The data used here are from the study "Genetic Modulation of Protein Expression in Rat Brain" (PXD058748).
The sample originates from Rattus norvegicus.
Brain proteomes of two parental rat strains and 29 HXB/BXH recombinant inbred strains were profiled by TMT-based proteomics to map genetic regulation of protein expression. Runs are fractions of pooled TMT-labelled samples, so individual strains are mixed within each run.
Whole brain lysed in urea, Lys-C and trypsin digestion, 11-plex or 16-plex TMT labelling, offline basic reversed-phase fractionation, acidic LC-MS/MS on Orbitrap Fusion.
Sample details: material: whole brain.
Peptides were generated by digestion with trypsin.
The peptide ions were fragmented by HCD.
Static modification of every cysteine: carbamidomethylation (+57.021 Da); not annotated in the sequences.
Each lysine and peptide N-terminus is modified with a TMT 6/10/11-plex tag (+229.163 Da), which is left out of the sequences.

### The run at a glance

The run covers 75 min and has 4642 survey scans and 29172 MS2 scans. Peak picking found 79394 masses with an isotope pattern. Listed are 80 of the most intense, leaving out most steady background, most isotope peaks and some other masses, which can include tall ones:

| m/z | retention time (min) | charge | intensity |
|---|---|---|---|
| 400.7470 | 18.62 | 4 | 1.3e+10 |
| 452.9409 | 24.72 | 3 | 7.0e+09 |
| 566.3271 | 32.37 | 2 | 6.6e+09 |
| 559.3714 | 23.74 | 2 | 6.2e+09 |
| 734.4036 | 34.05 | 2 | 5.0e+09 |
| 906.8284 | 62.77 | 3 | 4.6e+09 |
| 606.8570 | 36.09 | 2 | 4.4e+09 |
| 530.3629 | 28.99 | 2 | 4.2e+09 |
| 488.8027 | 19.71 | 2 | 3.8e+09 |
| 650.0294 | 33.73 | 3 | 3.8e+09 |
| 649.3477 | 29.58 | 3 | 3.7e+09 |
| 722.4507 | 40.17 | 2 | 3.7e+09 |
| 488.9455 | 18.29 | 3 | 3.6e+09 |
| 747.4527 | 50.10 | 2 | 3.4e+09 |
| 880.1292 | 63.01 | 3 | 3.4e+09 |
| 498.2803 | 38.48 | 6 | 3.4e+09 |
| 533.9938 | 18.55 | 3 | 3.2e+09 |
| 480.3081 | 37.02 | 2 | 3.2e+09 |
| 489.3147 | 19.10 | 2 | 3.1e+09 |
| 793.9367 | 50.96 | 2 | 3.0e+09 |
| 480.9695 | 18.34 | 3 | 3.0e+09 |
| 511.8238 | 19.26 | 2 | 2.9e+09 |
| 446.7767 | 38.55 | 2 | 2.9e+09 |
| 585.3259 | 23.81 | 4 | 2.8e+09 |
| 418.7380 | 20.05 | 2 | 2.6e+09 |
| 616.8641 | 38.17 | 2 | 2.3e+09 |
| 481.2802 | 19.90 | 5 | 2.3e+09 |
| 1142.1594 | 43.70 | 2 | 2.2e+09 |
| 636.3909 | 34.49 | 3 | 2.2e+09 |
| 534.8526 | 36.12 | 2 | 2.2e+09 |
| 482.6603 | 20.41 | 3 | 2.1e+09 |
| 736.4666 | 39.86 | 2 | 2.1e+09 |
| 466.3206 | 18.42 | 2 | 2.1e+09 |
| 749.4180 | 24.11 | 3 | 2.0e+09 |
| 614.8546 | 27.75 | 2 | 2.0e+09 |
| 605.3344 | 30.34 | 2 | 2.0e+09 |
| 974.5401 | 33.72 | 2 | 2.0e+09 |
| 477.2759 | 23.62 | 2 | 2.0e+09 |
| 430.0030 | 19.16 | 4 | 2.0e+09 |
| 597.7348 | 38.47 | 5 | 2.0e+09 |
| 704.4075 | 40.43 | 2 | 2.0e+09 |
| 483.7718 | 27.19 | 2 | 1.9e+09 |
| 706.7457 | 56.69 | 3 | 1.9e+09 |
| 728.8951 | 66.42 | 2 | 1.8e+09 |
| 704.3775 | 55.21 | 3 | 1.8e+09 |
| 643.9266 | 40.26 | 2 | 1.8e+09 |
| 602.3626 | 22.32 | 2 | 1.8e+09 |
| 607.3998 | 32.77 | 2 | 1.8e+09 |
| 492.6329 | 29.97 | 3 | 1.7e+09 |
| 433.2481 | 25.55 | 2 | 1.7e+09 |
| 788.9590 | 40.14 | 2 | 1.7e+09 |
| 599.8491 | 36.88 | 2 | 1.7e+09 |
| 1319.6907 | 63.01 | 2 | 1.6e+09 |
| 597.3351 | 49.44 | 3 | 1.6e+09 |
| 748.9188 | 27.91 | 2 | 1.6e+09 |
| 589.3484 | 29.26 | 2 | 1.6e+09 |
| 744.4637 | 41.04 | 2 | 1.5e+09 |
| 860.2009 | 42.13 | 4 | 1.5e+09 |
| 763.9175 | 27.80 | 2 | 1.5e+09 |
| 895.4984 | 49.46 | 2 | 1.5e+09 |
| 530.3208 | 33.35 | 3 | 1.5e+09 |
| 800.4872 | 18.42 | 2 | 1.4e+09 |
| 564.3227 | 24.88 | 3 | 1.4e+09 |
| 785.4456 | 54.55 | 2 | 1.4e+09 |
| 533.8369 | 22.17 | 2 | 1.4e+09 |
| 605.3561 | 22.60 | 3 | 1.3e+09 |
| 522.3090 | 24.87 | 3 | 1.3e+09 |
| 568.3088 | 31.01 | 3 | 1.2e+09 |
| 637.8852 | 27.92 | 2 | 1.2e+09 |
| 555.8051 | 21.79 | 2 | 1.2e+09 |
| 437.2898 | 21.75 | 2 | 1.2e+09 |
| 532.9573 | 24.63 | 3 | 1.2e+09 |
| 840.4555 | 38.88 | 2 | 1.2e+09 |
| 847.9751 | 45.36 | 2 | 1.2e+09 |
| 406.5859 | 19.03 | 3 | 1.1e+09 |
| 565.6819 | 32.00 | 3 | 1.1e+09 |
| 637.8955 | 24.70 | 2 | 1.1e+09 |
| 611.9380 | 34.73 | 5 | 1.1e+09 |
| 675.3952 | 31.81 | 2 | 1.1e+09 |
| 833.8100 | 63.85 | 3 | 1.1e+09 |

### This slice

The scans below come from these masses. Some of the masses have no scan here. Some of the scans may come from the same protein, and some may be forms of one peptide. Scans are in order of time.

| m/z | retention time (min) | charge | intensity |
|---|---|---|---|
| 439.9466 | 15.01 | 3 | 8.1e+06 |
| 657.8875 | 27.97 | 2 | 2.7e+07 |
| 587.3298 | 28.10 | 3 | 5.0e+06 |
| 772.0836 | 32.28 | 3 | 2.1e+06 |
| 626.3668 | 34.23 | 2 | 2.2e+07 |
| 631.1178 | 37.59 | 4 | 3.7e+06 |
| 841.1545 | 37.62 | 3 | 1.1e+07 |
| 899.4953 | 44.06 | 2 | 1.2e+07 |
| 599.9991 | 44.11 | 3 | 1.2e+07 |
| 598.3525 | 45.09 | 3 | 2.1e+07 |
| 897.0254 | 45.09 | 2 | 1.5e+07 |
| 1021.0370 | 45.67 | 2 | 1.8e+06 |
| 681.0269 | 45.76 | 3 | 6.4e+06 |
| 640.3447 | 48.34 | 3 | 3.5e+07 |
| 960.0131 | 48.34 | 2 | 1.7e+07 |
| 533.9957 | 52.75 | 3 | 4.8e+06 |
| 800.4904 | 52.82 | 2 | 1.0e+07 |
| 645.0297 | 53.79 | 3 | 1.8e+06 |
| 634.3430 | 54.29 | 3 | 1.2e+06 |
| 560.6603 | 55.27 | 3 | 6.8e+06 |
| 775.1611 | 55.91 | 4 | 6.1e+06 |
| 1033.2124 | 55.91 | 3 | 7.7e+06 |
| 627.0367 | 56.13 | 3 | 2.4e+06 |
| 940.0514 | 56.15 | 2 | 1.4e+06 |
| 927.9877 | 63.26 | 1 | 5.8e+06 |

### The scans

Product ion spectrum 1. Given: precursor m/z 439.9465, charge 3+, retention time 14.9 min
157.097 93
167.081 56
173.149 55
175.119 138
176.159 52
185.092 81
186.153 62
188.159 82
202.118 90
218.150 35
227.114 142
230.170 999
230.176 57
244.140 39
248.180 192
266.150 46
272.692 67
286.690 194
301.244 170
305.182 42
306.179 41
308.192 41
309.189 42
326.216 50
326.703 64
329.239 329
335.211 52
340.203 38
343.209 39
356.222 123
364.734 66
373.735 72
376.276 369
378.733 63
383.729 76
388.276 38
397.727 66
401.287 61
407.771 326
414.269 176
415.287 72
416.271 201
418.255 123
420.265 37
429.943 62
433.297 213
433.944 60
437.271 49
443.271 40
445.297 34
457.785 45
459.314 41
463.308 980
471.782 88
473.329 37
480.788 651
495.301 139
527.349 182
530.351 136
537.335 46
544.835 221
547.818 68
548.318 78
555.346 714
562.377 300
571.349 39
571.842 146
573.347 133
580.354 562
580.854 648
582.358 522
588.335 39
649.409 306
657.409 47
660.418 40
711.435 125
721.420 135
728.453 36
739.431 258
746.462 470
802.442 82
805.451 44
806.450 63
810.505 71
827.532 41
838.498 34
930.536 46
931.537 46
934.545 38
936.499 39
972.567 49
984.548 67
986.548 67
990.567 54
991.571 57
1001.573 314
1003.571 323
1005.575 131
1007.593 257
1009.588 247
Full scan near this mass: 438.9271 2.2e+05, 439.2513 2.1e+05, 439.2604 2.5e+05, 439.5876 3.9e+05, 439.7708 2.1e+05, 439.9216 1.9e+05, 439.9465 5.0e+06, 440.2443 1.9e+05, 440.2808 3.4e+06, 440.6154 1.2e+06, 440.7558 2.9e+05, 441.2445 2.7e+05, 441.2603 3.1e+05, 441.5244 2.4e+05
Interpretation: VSRPSVSK
Confidence: confident, 99%
Source protein: Ankyrin 3 (Ank3, A0ABK0M8U1)
Fragment annotation: 230.170 (whole tag), 286.690 (b3(2+)), 301.244 (a1), 326.703 (b4-NH3(2+)), 329.239 (b1), 373.735 (y5(2+)), 376.276 (y1), 378.733 (b5(2+)), 388.276 (a2), 416.271 (b2), 433.944 (parent-H2O(3+)), 443.271 (y6-NH3(2+)), 445.297 (y2-H2O), 463.308 (y2), 471.782 (b7(2+)), 495.301 (y7(2+)), 555.346 (b3-NH3), 562.377 (y3), 649.409 (y4), 728.453 (y5-H2O), 739.431 (b5-NH3), 746.462 (y5), 838.498 (b6-NH3), 972.567 (y7-NH3)

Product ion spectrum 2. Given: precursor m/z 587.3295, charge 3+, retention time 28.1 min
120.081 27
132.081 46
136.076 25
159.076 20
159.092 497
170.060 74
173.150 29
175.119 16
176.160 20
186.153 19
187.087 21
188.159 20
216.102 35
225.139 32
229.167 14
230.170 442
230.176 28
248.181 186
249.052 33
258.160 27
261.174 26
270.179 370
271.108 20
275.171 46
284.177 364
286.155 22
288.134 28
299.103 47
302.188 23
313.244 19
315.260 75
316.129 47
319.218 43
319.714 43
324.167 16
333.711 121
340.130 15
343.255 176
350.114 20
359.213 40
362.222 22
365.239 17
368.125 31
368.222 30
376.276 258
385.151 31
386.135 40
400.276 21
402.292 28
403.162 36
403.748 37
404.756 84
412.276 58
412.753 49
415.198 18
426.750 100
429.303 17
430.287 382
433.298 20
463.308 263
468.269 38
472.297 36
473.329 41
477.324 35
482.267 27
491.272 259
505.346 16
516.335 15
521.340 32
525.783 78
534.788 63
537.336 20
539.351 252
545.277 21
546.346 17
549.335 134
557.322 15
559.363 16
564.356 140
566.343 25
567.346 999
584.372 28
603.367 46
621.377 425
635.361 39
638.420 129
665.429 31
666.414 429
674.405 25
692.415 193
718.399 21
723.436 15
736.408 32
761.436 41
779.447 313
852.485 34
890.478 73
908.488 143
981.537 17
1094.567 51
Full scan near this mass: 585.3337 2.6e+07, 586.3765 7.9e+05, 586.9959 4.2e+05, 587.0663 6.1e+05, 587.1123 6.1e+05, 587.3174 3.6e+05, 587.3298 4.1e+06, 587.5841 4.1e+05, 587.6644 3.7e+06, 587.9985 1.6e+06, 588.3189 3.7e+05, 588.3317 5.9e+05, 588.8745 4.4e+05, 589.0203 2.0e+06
Interpretation: ISHVWESAGTSK
Confidence: confident, 99%
Source protein: Tyrosine-protein kinase Mer (Mertk, P57097)
Fragment annotation: 159.076 (internal SA), 159.092 (immonium W), 230.170 (whole tag), 258.160 (internal VW-CO), 275.171 (b3-H2O(2+)), 284.177 (b3(2+)), 286.155 (internal VW), 288.134 (internal WE-CO), 302.188 (y4-H2O(2+)), 315.260 (a1), 316.129 (internal WE), 324.167 (internal SHV), 333.711 (b4(2+)), 343.255 (b1), 376.276 (y1), 385.151 (internal WES-H2O), 402.292 (a2), 403.162 (internal WES), 412.276 (b2-H2O), 415.198 (internal VWE), 426.750 (b5(2+)), 430.287 (b2), 463.308 (y2), 482.267 (b6-H2O(2+)), 491.272 (b6(2+)), 525.783 (b7-H2O(2+)), 534.788 (b7(2+)), 539.351 (a3), 546.346 (y3-H2O), 549.335 (b3-H2O), 564.356 (y3), 567.346 (b3), 603.367 (y4-H2O), 621.377 (y4), 638.420 (a4), 666.414 (b4), 674.405 (y5-H2O), 692.415 (y5), 761.436 (y6-H2O), 779.447 (y6), 890.478 (y7-H2O), 908.488 (y7), 981.537 (b6), 1094.567 (y8)

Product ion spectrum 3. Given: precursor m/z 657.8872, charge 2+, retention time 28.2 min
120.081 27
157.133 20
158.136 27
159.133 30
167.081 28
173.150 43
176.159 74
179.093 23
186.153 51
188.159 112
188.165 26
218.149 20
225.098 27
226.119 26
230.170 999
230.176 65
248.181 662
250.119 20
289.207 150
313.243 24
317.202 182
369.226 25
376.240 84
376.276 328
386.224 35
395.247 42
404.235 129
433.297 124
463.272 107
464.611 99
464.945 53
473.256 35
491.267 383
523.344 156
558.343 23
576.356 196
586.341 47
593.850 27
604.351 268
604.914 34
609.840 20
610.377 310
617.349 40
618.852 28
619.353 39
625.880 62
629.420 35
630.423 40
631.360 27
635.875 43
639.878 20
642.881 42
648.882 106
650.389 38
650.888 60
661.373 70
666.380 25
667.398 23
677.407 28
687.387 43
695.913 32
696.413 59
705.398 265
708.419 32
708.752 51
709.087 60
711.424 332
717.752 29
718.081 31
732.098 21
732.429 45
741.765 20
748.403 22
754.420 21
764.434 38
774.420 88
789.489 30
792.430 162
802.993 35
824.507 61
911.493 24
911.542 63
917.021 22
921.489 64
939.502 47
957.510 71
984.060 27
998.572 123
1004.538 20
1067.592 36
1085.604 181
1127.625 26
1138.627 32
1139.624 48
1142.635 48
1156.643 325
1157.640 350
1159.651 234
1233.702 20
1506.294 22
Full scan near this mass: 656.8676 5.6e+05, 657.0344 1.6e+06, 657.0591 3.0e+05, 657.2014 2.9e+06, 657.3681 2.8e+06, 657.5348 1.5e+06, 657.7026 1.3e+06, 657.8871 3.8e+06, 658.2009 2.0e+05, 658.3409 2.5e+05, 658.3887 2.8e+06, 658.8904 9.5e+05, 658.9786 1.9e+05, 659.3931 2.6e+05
Interpretation: SSSITSFK
Confidence: confident, 99%
Source protein: Lymphocyte cytosolic protein 1 (Lcp1, A0A8I6G984)
Fragment annotation: 120.081 (immonium F), 230.170 (whole tag), 289.207 (a1), 317.202 (b1), 376.240 (a2), 376.276 (y1), 386.224 (b2-H2O), 404.235 (b2), 463.272 (a3), 473.256 (b3-H2O), 491.267 (b3), 523.344 (y2), 576.356 (a4), 586.341 (b4-H2O), 604.351 (b4), 610.377 (y3), 648.882 (parent-H2O(2+)), 677.407 (a5), 687.387 (b5-H2O), 705.398 (b5), 711.424 (y4), 764.434 (a6), 774.420 (b6-H2O), 792.430 (b6), 824.507 (y5), 911.542 (y6), 921.489 (b7-H2O), 939.502 (b7), 998.572 (y7)

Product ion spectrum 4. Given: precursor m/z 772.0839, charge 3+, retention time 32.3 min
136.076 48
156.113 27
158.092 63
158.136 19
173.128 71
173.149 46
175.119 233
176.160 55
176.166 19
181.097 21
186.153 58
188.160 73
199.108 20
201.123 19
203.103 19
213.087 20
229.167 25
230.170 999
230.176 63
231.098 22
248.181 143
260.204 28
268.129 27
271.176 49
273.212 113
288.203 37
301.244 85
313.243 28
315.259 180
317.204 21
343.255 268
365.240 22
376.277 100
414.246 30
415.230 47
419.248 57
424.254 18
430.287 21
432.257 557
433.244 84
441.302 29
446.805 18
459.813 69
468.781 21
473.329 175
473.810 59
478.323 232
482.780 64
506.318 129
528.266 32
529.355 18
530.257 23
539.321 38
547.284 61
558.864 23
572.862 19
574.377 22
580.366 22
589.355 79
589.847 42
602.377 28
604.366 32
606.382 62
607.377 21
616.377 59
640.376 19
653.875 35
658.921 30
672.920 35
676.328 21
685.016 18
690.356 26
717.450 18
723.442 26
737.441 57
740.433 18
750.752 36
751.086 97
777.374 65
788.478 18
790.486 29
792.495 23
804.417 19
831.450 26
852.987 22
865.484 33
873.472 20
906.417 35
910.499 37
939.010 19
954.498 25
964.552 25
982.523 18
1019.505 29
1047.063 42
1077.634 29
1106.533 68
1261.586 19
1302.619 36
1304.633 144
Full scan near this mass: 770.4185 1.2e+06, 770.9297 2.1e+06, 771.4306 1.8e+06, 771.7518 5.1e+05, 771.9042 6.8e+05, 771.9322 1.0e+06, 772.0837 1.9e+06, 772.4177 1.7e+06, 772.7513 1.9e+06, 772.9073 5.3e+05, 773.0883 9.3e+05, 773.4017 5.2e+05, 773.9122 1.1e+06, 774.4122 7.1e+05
Interpretation: LYM(+15.99)KPTSLETEDGSIR
Confidence: confident, 99%
Source protein: Elongator complex protein 2 (Elp2, Q496Z0)
Fragment annotation: 136.076 (immonium Y), 158.092 (y1-NH3), 175.119 (y1), 230.170 (whole tag), 271.176 (y2-NH3), 288.203 (y2), 315.259 (a1), 343.255 (b1), 414.246 (y4-H2O), 415.230 (y4-NH3), 432.257 (y4), 478.323 (a2), 506.318 (b2), 528.266 (internal PTSLE), 530.257 (y5-NH3), 547.284 (y5), 589.355 (b3-CH4SO), 676.328 (y6), 750.752 (parent-CH4SO(3+)), 777.374 (y7), 831.450 (y13(2+)), 906.417 (y8), 1019.505 (y9), 1106.533 (y10), 1304.633 (y12)

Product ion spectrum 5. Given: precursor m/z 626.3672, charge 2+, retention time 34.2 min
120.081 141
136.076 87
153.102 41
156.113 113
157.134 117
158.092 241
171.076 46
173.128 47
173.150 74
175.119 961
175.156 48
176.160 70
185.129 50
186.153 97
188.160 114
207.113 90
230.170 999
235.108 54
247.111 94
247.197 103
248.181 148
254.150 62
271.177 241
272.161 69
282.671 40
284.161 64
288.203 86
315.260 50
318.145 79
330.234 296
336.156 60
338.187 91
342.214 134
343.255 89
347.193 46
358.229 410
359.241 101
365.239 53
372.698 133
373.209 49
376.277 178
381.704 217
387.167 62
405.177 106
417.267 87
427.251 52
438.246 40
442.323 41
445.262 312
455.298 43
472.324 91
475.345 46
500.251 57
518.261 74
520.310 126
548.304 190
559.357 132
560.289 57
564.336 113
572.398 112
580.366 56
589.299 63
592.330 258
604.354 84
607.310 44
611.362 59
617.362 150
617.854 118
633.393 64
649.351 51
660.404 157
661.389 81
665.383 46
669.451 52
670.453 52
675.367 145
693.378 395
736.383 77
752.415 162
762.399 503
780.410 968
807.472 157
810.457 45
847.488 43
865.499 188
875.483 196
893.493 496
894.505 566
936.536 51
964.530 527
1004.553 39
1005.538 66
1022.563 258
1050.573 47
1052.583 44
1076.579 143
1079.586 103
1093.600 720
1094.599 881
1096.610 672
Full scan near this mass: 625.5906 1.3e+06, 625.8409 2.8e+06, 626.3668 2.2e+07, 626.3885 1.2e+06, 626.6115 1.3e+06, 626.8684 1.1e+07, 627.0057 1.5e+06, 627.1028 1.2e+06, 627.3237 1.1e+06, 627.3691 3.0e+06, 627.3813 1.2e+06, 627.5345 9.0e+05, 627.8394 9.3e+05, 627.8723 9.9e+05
Interpretation: QSFTSLALR
Confidence: confident, 99%
Source protein: Ankyrin 3 (Ank3, A0ABK0M8U1)
Fragment annotation: 120.081 (immonium F), 157.134 (internal LA-CO), 158.092 (y1-NH3), 175.119 (y1), 185.129 (internal LA), 207.113 (internal SF-CO), 230.170 (whole tag), 235.108 (internal SF), 254.150 (internal SLA-H2O), 271.177 (y2-NH3), 272.161 (internal SLA), 288.203 (y2), 318.145 (internal SFT-H2O), 330.234 (a1), 336.156 (internal SFT), 342.214 (y3-NH3), 358.229 (b1), 359.241 (y3), 373.209 (internal TSLA), 417.267 (a2), 427.251 (b2-H2O), 445.262 (b2), 455.298 (y4-NH3), 472.324 (y4), 559.357 (y5), 564.336 (a3), 592.330 (b3), 617.362 (parent-H2O(2+)), 617.854 (parent-NH3(2+)), 660.404 (y6), 665.383 (a4), 675.367 (b4-H2O), 693.378 (b4), 752.415 (a5), 762.399 (b5-H2O), 780.410 (b5), 807.472 (y7), 865.499 (a6), 875.483 (b6-H2O), 893.493 (b6), 894.505 (y8), 936.536 (a7), 964.530 (b7)

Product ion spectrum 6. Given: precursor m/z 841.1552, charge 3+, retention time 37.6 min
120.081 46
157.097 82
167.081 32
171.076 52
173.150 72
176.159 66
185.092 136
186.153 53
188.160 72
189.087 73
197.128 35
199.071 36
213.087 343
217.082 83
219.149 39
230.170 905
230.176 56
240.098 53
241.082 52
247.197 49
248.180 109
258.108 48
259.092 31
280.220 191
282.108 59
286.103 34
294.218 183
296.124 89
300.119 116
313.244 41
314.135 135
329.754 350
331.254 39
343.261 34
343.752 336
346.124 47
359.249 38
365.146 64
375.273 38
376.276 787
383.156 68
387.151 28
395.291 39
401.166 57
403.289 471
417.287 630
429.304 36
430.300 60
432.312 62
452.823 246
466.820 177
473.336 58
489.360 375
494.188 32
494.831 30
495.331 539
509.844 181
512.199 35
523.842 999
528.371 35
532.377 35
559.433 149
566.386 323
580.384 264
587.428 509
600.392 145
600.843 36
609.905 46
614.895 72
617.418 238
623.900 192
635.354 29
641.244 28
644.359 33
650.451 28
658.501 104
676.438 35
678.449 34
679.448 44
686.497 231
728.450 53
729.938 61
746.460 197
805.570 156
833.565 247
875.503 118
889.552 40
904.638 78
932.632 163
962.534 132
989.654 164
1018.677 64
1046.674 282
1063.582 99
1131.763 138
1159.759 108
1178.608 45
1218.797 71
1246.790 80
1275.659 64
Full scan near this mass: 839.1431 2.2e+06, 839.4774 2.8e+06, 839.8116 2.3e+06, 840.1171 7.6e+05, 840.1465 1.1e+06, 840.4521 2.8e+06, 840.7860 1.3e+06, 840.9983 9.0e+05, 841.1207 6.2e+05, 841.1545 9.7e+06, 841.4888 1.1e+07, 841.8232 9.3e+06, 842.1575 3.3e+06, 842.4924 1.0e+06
Interpretation: KVFVGGLSPDTSEEQIK
Confidence: confident, 99%
Source protein: Heterogeneous nuclear ribonucleoprotein D-like (Hnrnpdl, Q3SWU3)
Fragment annotation: 120.081 (immonium F), 157.097 (internal VG), 167.081 (internal SP-H2O), 171.076 (internal TS-H2O), 185.092 (internal SP), 189.087 (internal TS), 199.071 (internal DT-H2O), 213.087 (internal PD), 217.082 (internal DT), 230.170 (whole tag), 240.098 (internal EQ-H2O), 241.082 (internal EE-H2O), 258.108 (internal EQ), 259.092 (internal EE), 282.108 (internal SPD-H2O), 294.218 (b1(2+)), 296.124 (internal PDT-H2O), 300.119 (internal SPD), 314.135 (internal PDT), 343.752 (b2(2+)), 346.124 (internal SEE), 359.249 (y1-NH3), 376.276 (y1), 387.151 (internal EEQ), 401.166 (internal SPDT), 417.287 (b3(2+)), 466.820 (b4(2+)), 489.360 (y2), 495.331 (b5(2+)), 523.842 (b6(2+)), 559.433 (a1), 580.384 (b7(2+)), 587.428 (b1), 600.392 (y3-NH3), 614.895 (b8-H2O(2+)), 617.418 (y3), 623.900 (b8(2+)), 658.501 (a2), 686.497 (b2), 728.450 (y4-H2O), 729.938 (b10(2+)), 746.460 (y4), 805.570 (a3), 833.565 (b3), 875.503 (y5), 904.638 (a4), 932.632 (b4), 962.534 (y6), 989.654 (b5), 1018.677 (a6), 1046.674 (b6), 1063.582 (y7), 1131.763 (a7), 1159.759 (b7), 1178.608 (y8), 1218.797 (a8), 1246.790 (b8), 1275.659 (y9)

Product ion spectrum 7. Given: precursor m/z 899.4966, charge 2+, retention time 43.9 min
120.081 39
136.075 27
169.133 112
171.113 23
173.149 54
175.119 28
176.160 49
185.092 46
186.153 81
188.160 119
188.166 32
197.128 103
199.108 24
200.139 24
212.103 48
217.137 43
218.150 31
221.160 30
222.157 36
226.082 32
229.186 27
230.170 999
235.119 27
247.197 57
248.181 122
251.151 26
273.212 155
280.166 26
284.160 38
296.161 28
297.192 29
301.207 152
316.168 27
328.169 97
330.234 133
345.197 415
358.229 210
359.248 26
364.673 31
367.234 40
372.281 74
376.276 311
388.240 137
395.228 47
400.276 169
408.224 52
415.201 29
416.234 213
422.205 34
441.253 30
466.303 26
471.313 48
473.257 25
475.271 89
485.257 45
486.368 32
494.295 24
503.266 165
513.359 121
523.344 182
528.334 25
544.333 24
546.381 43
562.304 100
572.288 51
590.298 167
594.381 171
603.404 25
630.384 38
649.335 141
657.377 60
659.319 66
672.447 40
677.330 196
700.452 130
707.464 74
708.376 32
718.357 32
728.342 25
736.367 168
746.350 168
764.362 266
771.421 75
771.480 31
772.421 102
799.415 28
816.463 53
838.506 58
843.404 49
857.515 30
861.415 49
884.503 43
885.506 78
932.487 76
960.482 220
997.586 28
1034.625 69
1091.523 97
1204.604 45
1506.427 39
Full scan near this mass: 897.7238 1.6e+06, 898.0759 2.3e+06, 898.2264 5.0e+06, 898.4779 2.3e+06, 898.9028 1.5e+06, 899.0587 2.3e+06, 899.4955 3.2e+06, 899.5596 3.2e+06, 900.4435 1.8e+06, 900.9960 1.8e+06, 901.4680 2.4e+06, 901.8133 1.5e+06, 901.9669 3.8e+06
Interpretation: DASSSSPVMLAFK
Confidence: confident, 99%
Source protein: Translin-associated protein X (Tsnax, Q9JHB5)
Fragment annotation: 120.081 (immonium F), 230.170 (whole tag), 284.160 (internal SPV), 316.168 (internal MLA), 328.169 (internal PVM), 345.197 (b1), 359.248 (y1-NH3), 376.276 (y1), 388.240 (a2), 415.201 (internal SPVM), 416.234 (b2), 441.253 (internal PVML), 475.271 (a3), 485.257 (b3-H2O), 503.266 (b3), 523.344 (y2), 562.304 (a4), 572.288 (b4-H2O), 590.298 (b4), 594.381 (y3), 649.335 (a5), 659.319 (b5-H2O), 677.330 (b5), 707.464 (y4), 736.367 (a6), 746.350 (b6-H2O), 764.362 (b6), 838.506 (y5), 843.404 (b7-H2O), 861.415 (b7), 932.487 (a8), 960.482 (b8), 1034.625 (y7), 1091.523 (b9), 1204.604 (b10)

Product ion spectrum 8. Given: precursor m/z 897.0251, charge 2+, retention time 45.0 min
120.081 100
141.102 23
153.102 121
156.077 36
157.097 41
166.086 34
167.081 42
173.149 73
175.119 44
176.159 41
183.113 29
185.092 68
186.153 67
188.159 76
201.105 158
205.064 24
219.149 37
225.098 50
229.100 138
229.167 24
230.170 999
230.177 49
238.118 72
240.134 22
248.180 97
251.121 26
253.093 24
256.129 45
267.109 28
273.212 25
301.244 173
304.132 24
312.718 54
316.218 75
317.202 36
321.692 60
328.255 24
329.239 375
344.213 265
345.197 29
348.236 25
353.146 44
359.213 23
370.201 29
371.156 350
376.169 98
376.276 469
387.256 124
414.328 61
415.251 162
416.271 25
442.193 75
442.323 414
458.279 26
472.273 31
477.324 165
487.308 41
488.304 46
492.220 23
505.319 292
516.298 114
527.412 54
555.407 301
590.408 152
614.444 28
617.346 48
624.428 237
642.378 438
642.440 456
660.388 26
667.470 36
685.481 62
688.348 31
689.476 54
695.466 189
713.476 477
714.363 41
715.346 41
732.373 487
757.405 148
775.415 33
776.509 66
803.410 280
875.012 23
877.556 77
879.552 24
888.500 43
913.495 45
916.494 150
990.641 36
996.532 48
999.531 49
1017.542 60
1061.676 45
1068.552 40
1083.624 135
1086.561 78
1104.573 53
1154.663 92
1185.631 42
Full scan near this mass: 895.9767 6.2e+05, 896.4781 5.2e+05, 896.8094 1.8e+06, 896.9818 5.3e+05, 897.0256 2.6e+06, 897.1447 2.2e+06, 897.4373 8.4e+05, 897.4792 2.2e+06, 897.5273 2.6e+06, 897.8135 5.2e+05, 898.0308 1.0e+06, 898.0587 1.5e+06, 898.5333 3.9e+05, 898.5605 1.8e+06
Interpretation: NATTDALTSVLTK
Confidence: confident, 99%
Source protein: Ankyrin 3 (Ank3, A0ABK0M8U1)
Fragment annotation: 230.170 (whole tag), 316.218 (a1), 344.213 (b1), 376.276 (y1), 387.256 (a2), 415.251 (b2), 477.324 (y2), 487.308 (y7-NH3(2+)), 488.304 (a3), 516.298 (b3), 590.408 (y3), 617.346 (b4), 689.476 (y4), 714.363 (b5-H2O), 715.346 (b5-NH3), 732.373 (b5), 775.415 (a6), 776.509 (y5), 803.410 (b6), 877.556 (y6), 888.500 (a7), 916.494 (b7), 990.641 (y7), 999.531 (b8-H2O), 1017.542 (b8), 1061.676 (y8), 1086.561 (b9-H2O), 1104.573 (b9), 1185.631 (b10-H2O)

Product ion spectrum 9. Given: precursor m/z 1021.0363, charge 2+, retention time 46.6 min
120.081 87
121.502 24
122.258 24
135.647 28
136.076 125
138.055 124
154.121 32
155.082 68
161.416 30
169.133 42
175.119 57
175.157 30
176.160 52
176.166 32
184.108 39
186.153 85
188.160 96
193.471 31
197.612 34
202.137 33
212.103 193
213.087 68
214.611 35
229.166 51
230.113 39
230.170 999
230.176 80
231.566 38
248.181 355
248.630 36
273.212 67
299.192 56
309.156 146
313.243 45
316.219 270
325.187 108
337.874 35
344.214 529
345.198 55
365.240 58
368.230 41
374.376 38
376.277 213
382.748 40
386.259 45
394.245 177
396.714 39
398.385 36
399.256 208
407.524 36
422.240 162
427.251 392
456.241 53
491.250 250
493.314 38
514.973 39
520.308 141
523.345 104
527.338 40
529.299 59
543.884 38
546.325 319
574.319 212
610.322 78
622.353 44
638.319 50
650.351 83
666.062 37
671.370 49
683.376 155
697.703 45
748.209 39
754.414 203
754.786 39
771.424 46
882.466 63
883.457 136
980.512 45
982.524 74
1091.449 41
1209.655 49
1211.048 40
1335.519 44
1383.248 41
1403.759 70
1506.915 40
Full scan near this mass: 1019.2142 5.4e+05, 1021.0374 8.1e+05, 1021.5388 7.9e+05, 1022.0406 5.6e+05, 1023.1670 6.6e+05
Interpretation: NM(+15.99)FPPNLVEACFK
Confidence: confident, 99%
Source protein: Excitatory amino acid transporter 1 (Slc1a3, P24942) (or a close relative)
Fragment annotation: 120.081 (immonium F), 230.170 (whole tag), 309.156 (internal PPN), 316.219 (a1), 325.187 (internal PNL), 344.214 (b1), 376.277 (y1), 422.240 (internal PPNL), 427.251 (b2-CH4SO), 491.250 (b2), 523.345 (y2), 574.319 (b3-CH4SO), 610.322 (a3), 638.319 (b3), 650.351 (internal PPNLVE), 671.370 (b4-CH4SO), 683.376 (y3), 754.414 (y4), 882.466 (b6-CH4SO), 883.457 (y5), 982.524 (y6), 1209.655 (y8), 1403.759 (y10)

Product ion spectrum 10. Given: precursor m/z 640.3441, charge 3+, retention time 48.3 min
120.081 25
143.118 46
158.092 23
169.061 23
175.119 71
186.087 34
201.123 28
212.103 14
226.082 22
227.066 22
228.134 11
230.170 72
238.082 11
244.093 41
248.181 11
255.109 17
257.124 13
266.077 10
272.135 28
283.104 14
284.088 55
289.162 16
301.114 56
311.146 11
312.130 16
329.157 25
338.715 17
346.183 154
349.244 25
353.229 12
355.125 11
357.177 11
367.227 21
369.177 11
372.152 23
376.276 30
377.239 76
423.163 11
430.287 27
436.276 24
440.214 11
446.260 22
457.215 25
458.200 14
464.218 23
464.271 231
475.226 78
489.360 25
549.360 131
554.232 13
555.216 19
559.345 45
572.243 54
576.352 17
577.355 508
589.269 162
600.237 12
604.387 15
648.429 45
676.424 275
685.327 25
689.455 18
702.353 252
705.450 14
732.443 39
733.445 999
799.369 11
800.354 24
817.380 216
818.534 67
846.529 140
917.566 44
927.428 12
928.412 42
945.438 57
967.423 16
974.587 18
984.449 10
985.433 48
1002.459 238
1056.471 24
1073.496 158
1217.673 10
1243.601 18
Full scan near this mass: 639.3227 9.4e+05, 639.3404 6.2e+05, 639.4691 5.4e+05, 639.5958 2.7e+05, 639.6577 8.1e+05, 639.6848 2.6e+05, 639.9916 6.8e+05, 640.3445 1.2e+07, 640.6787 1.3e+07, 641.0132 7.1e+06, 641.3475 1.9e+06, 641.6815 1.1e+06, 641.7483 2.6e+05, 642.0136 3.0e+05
Interpretation: FSLVGIAGQDLNEGNR
Confidence: confident, 99%
Source protein: Lymphocyte cytosolic protein 1 (Lcp1, A0A8I6G984)
Fragment annotation: 120.081 (immonium F), 158.092 (y1-NH3), 175.119 (y1), 186.087 (internal GQ), 201.123 (internal SL), 228.134 (internal LN), 230.170 (whole tag), 244.093 (internal QD), 257.124 (internal AGQ), 272.135 (y2-NH3), 289.162 (y2), 301.114 (internal GQD), 329.157 (y3-NH3), 346.183 (y3), 349.244 (a1), 357.177 (internal QDL), 372.152 (internal AGQD), 377.239 (b1), 436.276 (a2), 446.260 (b2-H2O), 457.215 (y4-H2O), 458.200 (y4-NH3), 464.218 (y8-H2O(2+)), 464.271 (b2), 475.226 (y4), 549.360 (a3), 559.345 (b3-H2O), 572.243 (y5-NH3), 577.355 (b3), 589.269 (y5), 648.429 (a4), 676.424 (b4), 685.327 (y6-NH3), 702.353 (y6), 705.450 (a5), 733.445 (b5), 799.369 (y7-H2O), 800.354 (y7-NH3), 817.380 (y7), 818.534 (a6), 846.529 (b6), 917.566 (b7), 927.428 (y8-H2O), 928.412 (y8-NH3), 945.438 (y8), 974.587 (b8), 984.449 (y9-H2O), 985.433 (y9-NH3), 1002.459 (y9), 1056.471 (y10-NH3), 1073.496 (y10), 1217.673 (b10), 1243.601 (y12)

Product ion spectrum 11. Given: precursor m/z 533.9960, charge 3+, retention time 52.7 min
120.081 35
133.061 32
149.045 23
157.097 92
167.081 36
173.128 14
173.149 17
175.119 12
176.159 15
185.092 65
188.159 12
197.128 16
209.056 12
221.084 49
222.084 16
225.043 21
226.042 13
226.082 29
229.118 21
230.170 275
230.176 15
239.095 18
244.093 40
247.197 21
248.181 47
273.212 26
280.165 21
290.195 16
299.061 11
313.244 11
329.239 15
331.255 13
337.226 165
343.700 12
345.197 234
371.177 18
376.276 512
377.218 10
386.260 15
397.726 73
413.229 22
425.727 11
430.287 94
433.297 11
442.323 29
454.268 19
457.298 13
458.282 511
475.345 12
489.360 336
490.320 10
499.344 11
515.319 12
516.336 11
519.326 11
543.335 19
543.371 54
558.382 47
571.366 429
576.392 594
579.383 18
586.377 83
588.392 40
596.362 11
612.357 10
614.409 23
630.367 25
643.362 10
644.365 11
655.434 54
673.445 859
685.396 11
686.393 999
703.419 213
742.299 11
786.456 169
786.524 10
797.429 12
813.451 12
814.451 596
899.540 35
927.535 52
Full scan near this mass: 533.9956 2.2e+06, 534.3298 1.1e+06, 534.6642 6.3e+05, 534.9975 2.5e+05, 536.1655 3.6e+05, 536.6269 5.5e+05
Interpretation: DLLDQLPSLK
Confidence: confident, 99%
Source protein: Trophoblast glycoprotein (Tpbg, Q5PQV5)
Fragment annotation: 157.097 (internal PS-CO), 167.081 (internal PS-H2O), 185.092 (internal PS), 229.118 (internal LD), 230.170 (whole tag), 244.093 (internal DQ), 337.226 (y4(2+)), 345.197 (b1), 376.276 (y1), 430.287 (a2), 458.282 (b2), 489.360 (y2), 543.371 (a3), 558.382 (y3-H2O), 571.366 (b3), 576.392 (y3), 655.434 (y4-H2O), 673.445 (y4), 686.393 (b4), 786.456 (a5), 786.524 (y5), 797.429 (b5-NH3), 814.451 (b5), 899.540 (a6), 927.535 (b6)

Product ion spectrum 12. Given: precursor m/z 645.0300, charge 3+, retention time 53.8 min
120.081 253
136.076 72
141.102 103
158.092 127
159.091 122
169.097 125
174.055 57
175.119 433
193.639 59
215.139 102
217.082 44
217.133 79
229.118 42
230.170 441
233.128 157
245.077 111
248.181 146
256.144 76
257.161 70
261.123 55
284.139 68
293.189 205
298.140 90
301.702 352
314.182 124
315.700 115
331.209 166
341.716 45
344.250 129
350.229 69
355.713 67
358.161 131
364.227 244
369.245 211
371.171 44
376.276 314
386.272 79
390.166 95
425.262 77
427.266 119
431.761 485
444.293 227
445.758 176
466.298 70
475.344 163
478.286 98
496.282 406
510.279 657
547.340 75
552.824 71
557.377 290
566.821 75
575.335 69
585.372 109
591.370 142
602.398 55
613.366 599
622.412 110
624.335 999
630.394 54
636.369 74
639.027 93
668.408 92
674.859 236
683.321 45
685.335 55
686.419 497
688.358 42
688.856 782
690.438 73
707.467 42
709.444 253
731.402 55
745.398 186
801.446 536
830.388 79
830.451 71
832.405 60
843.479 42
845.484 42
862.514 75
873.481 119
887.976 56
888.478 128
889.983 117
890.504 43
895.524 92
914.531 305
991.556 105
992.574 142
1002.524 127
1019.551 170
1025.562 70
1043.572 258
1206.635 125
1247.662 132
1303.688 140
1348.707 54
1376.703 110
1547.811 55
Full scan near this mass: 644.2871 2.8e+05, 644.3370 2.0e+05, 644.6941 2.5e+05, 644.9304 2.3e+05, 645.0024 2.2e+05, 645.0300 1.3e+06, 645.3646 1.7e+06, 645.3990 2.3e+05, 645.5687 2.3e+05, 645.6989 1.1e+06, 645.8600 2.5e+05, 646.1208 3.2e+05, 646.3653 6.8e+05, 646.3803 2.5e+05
Interpretation: RPFPYEIDEILGVR
Confidence: confident, 99%
Source protein: Armadillo repeat containing, X-linked 2 (Armcx2, A0A8I5ZLU9)
Fragment annotation: 120.081 (immonium F), 136.076 (immonium Y), 158.092 (y1-NH3), 175.119 (y1), 193.639 (b1(2+)), 217.082 (internal DE-CO), 229.118 (internal ID), 230.170 (whole tag), 233.128 (internal PY-CO), 245.077 (internal DE), 257.161 (y2-NH3), 261.123 (internal PY), 314.182 (y3-NH3), 315.700 (b3(2+)), 331.209 (y3), 355.713 (b4-NH3(2+)), 358.161 (internal EID), 364.227 (b4(2+)), 386.272 (b1), 390.166 (internal PYE), 427.266 (y4-NH3), 444.293 (y4), 445.758 (b5(2+)), 466.298 (b2-NH3), 510.279 (b6(2+)), 557.377 (y5), 566.821 (b7(2+)), 602.398 (a3), 613.366 (b3-NH3), 624.335 (b8(2+)), 630.394 (b3), 639.027 (parent-H2O(3+)), 668.408 (y6-H2O), 686.419 (y6), 688.856 (b9(2+)), 745.398 (b10(2+)), 801.446 (y7), 830.451 (b12(2+)), 862.514 (a5), 873.481 (b5-NH3), 890.504 (b5), 914.531 (y8), 991.556 (a6), 1002.524 (b6-NH3), 1019.551 (b6), 1025.562 (y9-H2O), 1043.572 (y9), 1206.635 (y10), 1247.662 (b8), 1303.688 (y11), 1348.707 (a9), 1376.703 (b9), 1547.811 (y13)

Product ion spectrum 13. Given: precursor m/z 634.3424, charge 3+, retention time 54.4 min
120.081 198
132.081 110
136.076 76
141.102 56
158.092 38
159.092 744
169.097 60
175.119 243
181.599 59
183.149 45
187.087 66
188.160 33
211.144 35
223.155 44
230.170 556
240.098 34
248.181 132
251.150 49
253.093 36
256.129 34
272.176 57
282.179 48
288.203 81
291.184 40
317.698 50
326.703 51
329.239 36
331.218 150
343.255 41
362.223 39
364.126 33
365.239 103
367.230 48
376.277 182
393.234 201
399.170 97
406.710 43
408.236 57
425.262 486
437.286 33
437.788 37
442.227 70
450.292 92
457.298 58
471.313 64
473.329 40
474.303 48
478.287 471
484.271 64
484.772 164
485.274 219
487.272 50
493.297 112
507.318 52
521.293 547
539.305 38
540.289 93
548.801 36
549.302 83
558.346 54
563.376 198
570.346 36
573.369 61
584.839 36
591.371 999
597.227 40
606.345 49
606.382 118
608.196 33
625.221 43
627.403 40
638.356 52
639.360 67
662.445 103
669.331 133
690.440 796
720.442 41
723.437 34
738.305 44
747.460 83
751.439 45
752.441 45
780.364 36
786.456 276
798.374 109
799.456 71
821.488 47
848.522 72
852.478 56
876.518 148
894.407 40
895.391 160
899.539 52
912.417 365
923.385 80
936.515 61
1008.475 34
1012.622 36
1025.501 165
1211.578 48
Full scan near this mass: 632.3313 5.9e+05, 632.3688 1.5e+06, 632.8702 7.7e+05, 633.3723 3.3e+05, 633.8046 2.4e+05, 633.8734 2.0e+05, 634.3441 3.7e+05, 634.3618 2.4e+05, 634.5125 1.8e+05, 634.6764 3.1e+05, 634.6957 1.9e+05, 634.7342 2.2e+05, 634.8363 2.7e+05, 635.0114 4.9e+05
Interpretation: TFLVWINEEDHLR
Confidence: confident, 99%
Source protein: Creatine kinase B-type (Ckb, P07335)
Fragment annotation: 120.081 (immonium F), 158.092 (y1-NH3), 159.092 (immonium W), 175.119 (y1), 223.155 (internal HL-CO), 230.170 (whole tag), 251.150 (internal HL), 253.093 (internal DH), 288.203 (y2), 331.218 (b1), 408.236 (y3-NH3), 425.262 (y3), 450.292 (a2), 478.287 (b2), 540.289 (y4), 563.376 (a3), 591.371 (b3), 662.445 (a4), 669.331 (y5), 690.440 (b4), 780.364 (y6-H2O), 798.374 (y6), 848.522 (a5), 876.518 (b5), 894.407 (y7-H2O), 895.391 (y7-NH3), 912.417 (y7), 1008.475 (y8-NH3), 1025.501 (y8), 1211.578 (y9)
Another precursor seems to contribute: HITAAEIDTFVSLVR (3+), giving 474.303 (y4), 573.369 (y5), 720.442 (y6), 723.437 (b5), 821.488 (y7), 852.478 (b6), 936.515 (y8)

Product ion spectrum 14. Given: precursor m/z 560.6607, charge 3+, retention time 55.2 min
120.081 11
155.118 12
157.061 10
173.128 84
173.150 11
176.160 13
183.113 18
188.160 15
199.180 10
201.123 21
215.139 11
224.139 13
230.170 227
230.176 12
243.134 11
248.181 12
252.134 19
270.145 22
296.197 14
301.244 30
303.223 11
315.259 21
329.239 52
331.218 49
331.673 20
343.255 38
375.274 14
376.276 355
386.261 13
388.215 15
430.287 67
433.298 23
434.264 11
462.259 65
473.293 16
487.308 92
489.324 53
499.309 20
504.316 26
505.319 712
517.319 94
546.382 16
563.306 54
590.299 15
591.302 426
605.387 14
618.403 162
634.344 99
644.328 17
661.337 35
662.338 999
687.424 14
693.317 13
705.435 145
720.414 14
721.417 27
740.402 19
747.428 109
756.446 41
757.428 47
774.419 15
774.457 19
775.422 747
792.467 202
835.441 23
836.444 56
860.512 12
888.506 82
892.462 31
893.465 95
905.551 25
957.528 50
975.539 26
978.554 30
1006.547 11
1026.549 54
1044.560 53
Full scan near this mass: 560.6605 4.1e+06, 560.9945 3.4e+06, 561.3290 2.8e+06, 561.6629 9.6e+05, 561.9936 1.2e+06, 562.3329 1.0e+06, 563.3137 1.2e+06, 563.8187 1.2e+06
Interpretation: TMEALLSSIEK
Confidence: confident, 99%
Source protein: Phosphoribosyl transferase domain containing 1 (Prtfdc1, A0ABK0LLE0)
Fragment annotation: 173.128 (internal LS-CO), 183.113 (internal LS-H2O), 201.123 (internal LS), 215.139 (internal IE-CO), 230.170 (whole tag), 243.134 (internal IE), 303.223 (a1), 331.218 (b1), 376.276 (y1), 434.264 (a2), 462.259 (b2), 487.308 (y2-H2O), 505.319 (y2), 563.306 (a3), 591.302 (b3), 618.403 (y3), 634.344 (a4), 644.328 (b4-H2O), 662.338 (b4), 687.424 (y4-H2O), 705.435 (y4), 747.428 (a5), 774.457 (y5-H2O), 775.422 (b5), 792.467 (y5), 860.512 (a6), 888.506 (b6), 905.551 (y6), 957.528 (b7-H2O), 975.539 (b7), 1044.560 (b8-H2O)

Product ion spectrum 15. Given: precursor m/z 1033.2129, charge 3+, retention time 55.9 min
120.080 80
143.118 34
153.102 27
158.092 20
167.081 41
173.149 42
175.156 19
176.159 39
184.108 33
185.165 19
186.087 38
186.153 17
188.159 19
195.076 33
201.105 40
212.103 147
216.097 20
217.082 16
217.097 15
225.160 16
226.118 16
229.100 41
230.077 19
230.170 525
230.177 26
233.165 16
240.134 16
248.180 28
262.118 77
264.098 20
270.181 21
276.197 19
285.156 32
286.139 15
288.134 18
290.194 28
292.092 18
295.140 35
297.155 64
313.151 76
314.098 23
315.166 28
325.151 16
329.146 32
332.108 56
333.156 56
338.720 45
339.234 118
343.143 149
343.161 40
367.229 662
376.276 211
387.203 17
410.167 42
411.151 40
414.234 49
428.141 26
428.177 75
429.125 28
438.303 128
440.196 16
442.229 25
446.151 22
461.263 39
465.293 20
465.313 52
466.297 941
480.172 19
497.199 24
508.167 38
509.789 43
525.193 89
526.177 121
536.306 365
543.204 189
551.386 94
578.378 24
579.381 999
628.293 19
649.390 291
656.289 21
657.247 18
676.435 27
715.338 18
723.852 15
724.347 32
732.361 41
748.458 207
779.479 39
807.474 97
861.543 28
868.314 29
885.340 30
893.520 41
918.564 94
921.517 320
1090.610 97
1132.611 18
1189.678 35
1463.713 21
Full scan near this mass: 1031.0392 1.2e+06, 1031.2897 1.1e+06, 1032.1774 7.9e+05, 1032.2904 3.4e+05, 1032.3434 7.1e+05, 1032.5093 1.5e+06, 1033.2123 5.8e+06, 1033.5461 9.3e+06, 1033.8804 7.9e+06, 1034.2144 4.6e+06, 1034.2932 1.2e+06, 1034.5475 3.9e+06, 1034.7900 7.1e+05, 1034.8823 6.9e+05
Interpretation: HVIPMNPNTDDLFNAVGDGIVLCK
Confidence: confident, 99%
Source protein: Lymphocyte cytosolic protein 1 (Lcp1, A0A8I6G984)
Fragment annotation: 120.080 (immonium F), 158.092 (internal NA-CO), 184.108 (internal NP-CO), 186.087 (internal NA), 201.105 (internal PM-CO), 212.103 (internal NP), 216.097 (internal NT), 217.082 (internal TD), 229.100 (internal PM), 230.077 (internal GDG), 230.170 (whole tag), 262.118 (internal FN), 270.181 (internal GIV), 285.156 (internal NAV), 286.139 (internal DGI), 290.194 (b3(2+)), 295.140 (internal PNT-H2O), 313.151 (internal PNT), 314.098 (internal TDD-H2O), 329.146 (internal VGDG), 332.108 (internal TDD), 333.156 (internal FNA), 338.720 (b4(2+)), 339.234 (a1), 343.143 (internal PMN), 343.161 (internal AVGD), 367.229 (b1), 376.276 (y1), 428.177 (internal PNTD), 438.303 (a2), 440.196 (internal PMNP), 446.151 (internal NTDD), 461.263 (b6(2+)), 466.297 (b2), 509.789 (b7(2+)), 536.306 (y2), 543.204 (internal PNTDD), 551.386 (a3), 579.381 (b3), 649.390 (y3), 656.289 (internal PNTDDL), 676.435 (b4), 723.852 (b11-NH3(2+)), 732.361 (b11(2+)), 748.458 (y4), 779.479 (a5), 807.474 (b5), 861.543 (y5), 893.520 (a6), 918.564 (y6), 921.517 (b6), 1090.610 (y8), 1132.611 (b8), 1189.678 (y9), 1463.713 (b11)

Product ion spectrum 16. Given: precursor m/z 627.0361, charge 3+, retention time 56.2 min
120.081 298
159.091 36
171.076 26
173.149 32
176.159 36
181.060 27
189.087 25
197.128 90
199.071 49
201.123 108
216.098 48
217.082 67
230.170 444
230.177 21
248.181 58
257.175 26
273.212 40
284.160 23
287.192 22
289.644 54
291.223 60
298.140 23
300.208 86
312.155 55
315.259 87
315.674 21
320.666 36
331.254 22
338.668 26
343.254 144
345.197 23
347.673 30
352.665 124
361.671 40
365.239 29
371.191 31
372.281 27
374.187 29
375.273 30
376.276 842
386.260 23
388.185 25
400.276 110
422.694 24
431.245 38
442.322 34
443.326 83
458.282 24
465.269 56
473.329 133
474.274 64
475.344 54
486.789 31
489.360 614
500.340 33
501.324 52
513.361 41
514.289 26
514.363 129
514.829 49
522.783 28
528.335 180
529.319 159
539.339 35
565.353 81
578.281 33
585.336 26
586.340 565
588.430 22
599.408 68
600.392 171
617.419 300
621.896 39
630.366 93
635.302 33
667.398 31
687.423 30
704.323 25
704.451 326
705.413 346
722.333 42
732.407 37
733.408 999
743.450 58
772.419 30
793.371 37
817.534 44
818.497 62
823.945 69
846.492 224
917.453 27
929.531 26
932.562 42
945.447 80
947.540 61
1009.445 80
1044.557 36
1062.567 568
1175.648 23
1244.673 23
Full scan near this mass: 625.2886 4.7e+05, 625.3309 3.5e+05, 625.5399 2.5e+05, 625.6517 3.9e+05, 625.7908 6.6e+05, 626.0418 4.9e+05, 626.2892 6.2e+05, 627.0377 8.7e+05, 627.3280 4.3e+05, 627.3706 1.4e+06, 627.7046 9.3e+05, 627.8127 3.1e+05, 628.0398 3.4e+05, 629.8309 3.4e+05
Interpretation: IGEGFLTDLSQLK
Confidence: confident, 99%
Source protein: Glycogen phosphorylase, brain form (Pygb, P53534)
Fragment annotation: 120.081 (immonium F), 189.087 (internal TD-CO), 199.071 (internal TD-H2O), 201.123 (internal LS), 216.098 (internal SQ), 217.082 (internal TD), 230.170 (whole tag), 315.259 (a1), 343.254 (b1), 372.281 (a2), 376.276 (y1), 400.276 (b2), 489.360 (y2), 501.324 (a3), 529.319 (b3), 586.340 (b4), 599.408 (y3-H2O), 600.392 (y3-NH3), 617.419 (y3), 687.423 (y4-NH3), 704.451 (y4), 705.413 (a5), 733.408 (b5), 817.534 (y5), 818.497 (a6), 846.492 (b6), 929.531 (b7-H2O), 932.562 (y6), 947.540 (b7), 1044.557 (b8-H2O), 1062.567 (b8), 1175.648 (b9), 1244.673 (b10-H2O)

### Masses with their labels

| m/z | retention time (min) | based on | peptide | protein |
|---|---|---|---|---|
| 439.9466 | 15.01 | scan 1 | VSRPSVSK | Ank3 |
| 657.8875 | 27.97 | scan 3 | SSSITSFK | Lcp1 |
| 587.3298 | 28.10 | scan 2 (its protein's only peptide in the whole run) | ISHVWESAGTSK | Mertk (rests on one peptide) |
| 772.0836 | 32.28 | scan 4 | LYM(+15.99)KPTSLETEDGSIR | Elp2 |
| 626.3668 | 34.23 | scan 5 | QSFTSLALR | Ank3 |
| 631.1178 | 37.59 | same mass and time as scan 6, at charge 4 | KVFVGGLSPDTSEEQIK | Hnrnpdl |
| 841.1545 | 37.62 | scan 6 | KVFVGGLSPDTSEEQIK | Hnrnpdl |
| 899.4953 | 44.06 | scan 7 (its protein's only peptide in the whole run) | DASSSSPVMLAFK | Tsnax (rests on one peptide) |
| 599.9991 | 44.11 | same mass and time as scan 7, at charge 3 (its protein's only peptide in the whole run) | DASSSSPVMLAFK | Tsnax (rests on one peptide) |
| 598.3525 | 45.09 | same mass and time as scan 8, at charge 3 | NATTDALTSVLTK | Ank3 |
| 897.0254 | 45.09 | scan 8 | NATTDALTSVLTK | Ank3 |
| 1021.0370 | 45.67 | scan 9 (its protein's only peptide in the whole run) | NM(+15.99)FPPNLVEACFK | Slc1a3 (or a close relative) (rests on one peptide) |
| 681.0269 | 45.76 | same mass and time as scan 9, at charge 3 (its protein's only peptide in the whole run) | NM(+15.99)FPPNLVEACFK | Slc1a3 (or a close relative) (rests on one peptide) |
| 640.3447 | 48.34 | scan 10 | FSLVGIAGQDLNEGNR | Lcp1 |
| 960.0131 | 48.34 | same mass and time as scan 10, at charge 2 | FSLVGIAGQDLNEGNR | Lcp1 |
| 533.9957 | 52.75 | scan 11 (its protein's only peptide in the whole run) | DLLDQLPSLK | Tpbg (rests on one peptide) |
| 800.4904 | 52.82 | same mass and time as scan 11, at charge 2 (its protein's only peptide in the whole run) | DLLDQLPSLK | Tpbg (rests on one peptide) |
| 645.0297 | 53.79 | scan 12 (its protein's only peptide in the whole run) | RPFPYEIDEILGVR | Armcx2 (rests on one peptide) |
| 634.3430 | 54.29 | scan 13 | TFLVWINEEDHLR | Ckb |
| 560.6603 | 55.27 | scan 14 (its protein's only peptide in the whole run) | TMEALLSSIEK | Prtfdc1 (rests on one peptide) |
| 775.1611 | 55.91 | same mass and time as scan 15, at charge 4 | HVIPMNPNTDDLFNAVGDGIVLCK | Lcp1 |
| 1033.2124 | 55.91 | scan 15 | HVIPMNPNTDDLFNAVGDGIVLCK | Lcp1 |
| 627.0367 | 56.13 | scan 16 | IGEGFLTDLSQLK | Pygb |
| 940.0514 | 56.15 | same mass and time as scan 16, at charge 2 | IGEGFLTDLSQLK | Pygb |
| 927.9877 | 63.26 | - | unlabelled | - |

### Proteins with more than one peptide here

- Scans 1, 5 and 8: 3 peptides of Ankyrin 3 (Ank3, A0ABK0M8U1). These scans cover residues 1419-1427, 2945-2952 and 4064-4076 of its 4292 residues.
- Scans 3, 10 and 15: 3 peptides of Lymphocyte cytosolic protein 1 (Lcp1, A0A8I6G984). These scans cover residues 234-257, 565-580 and 627-634 of its 719 residues.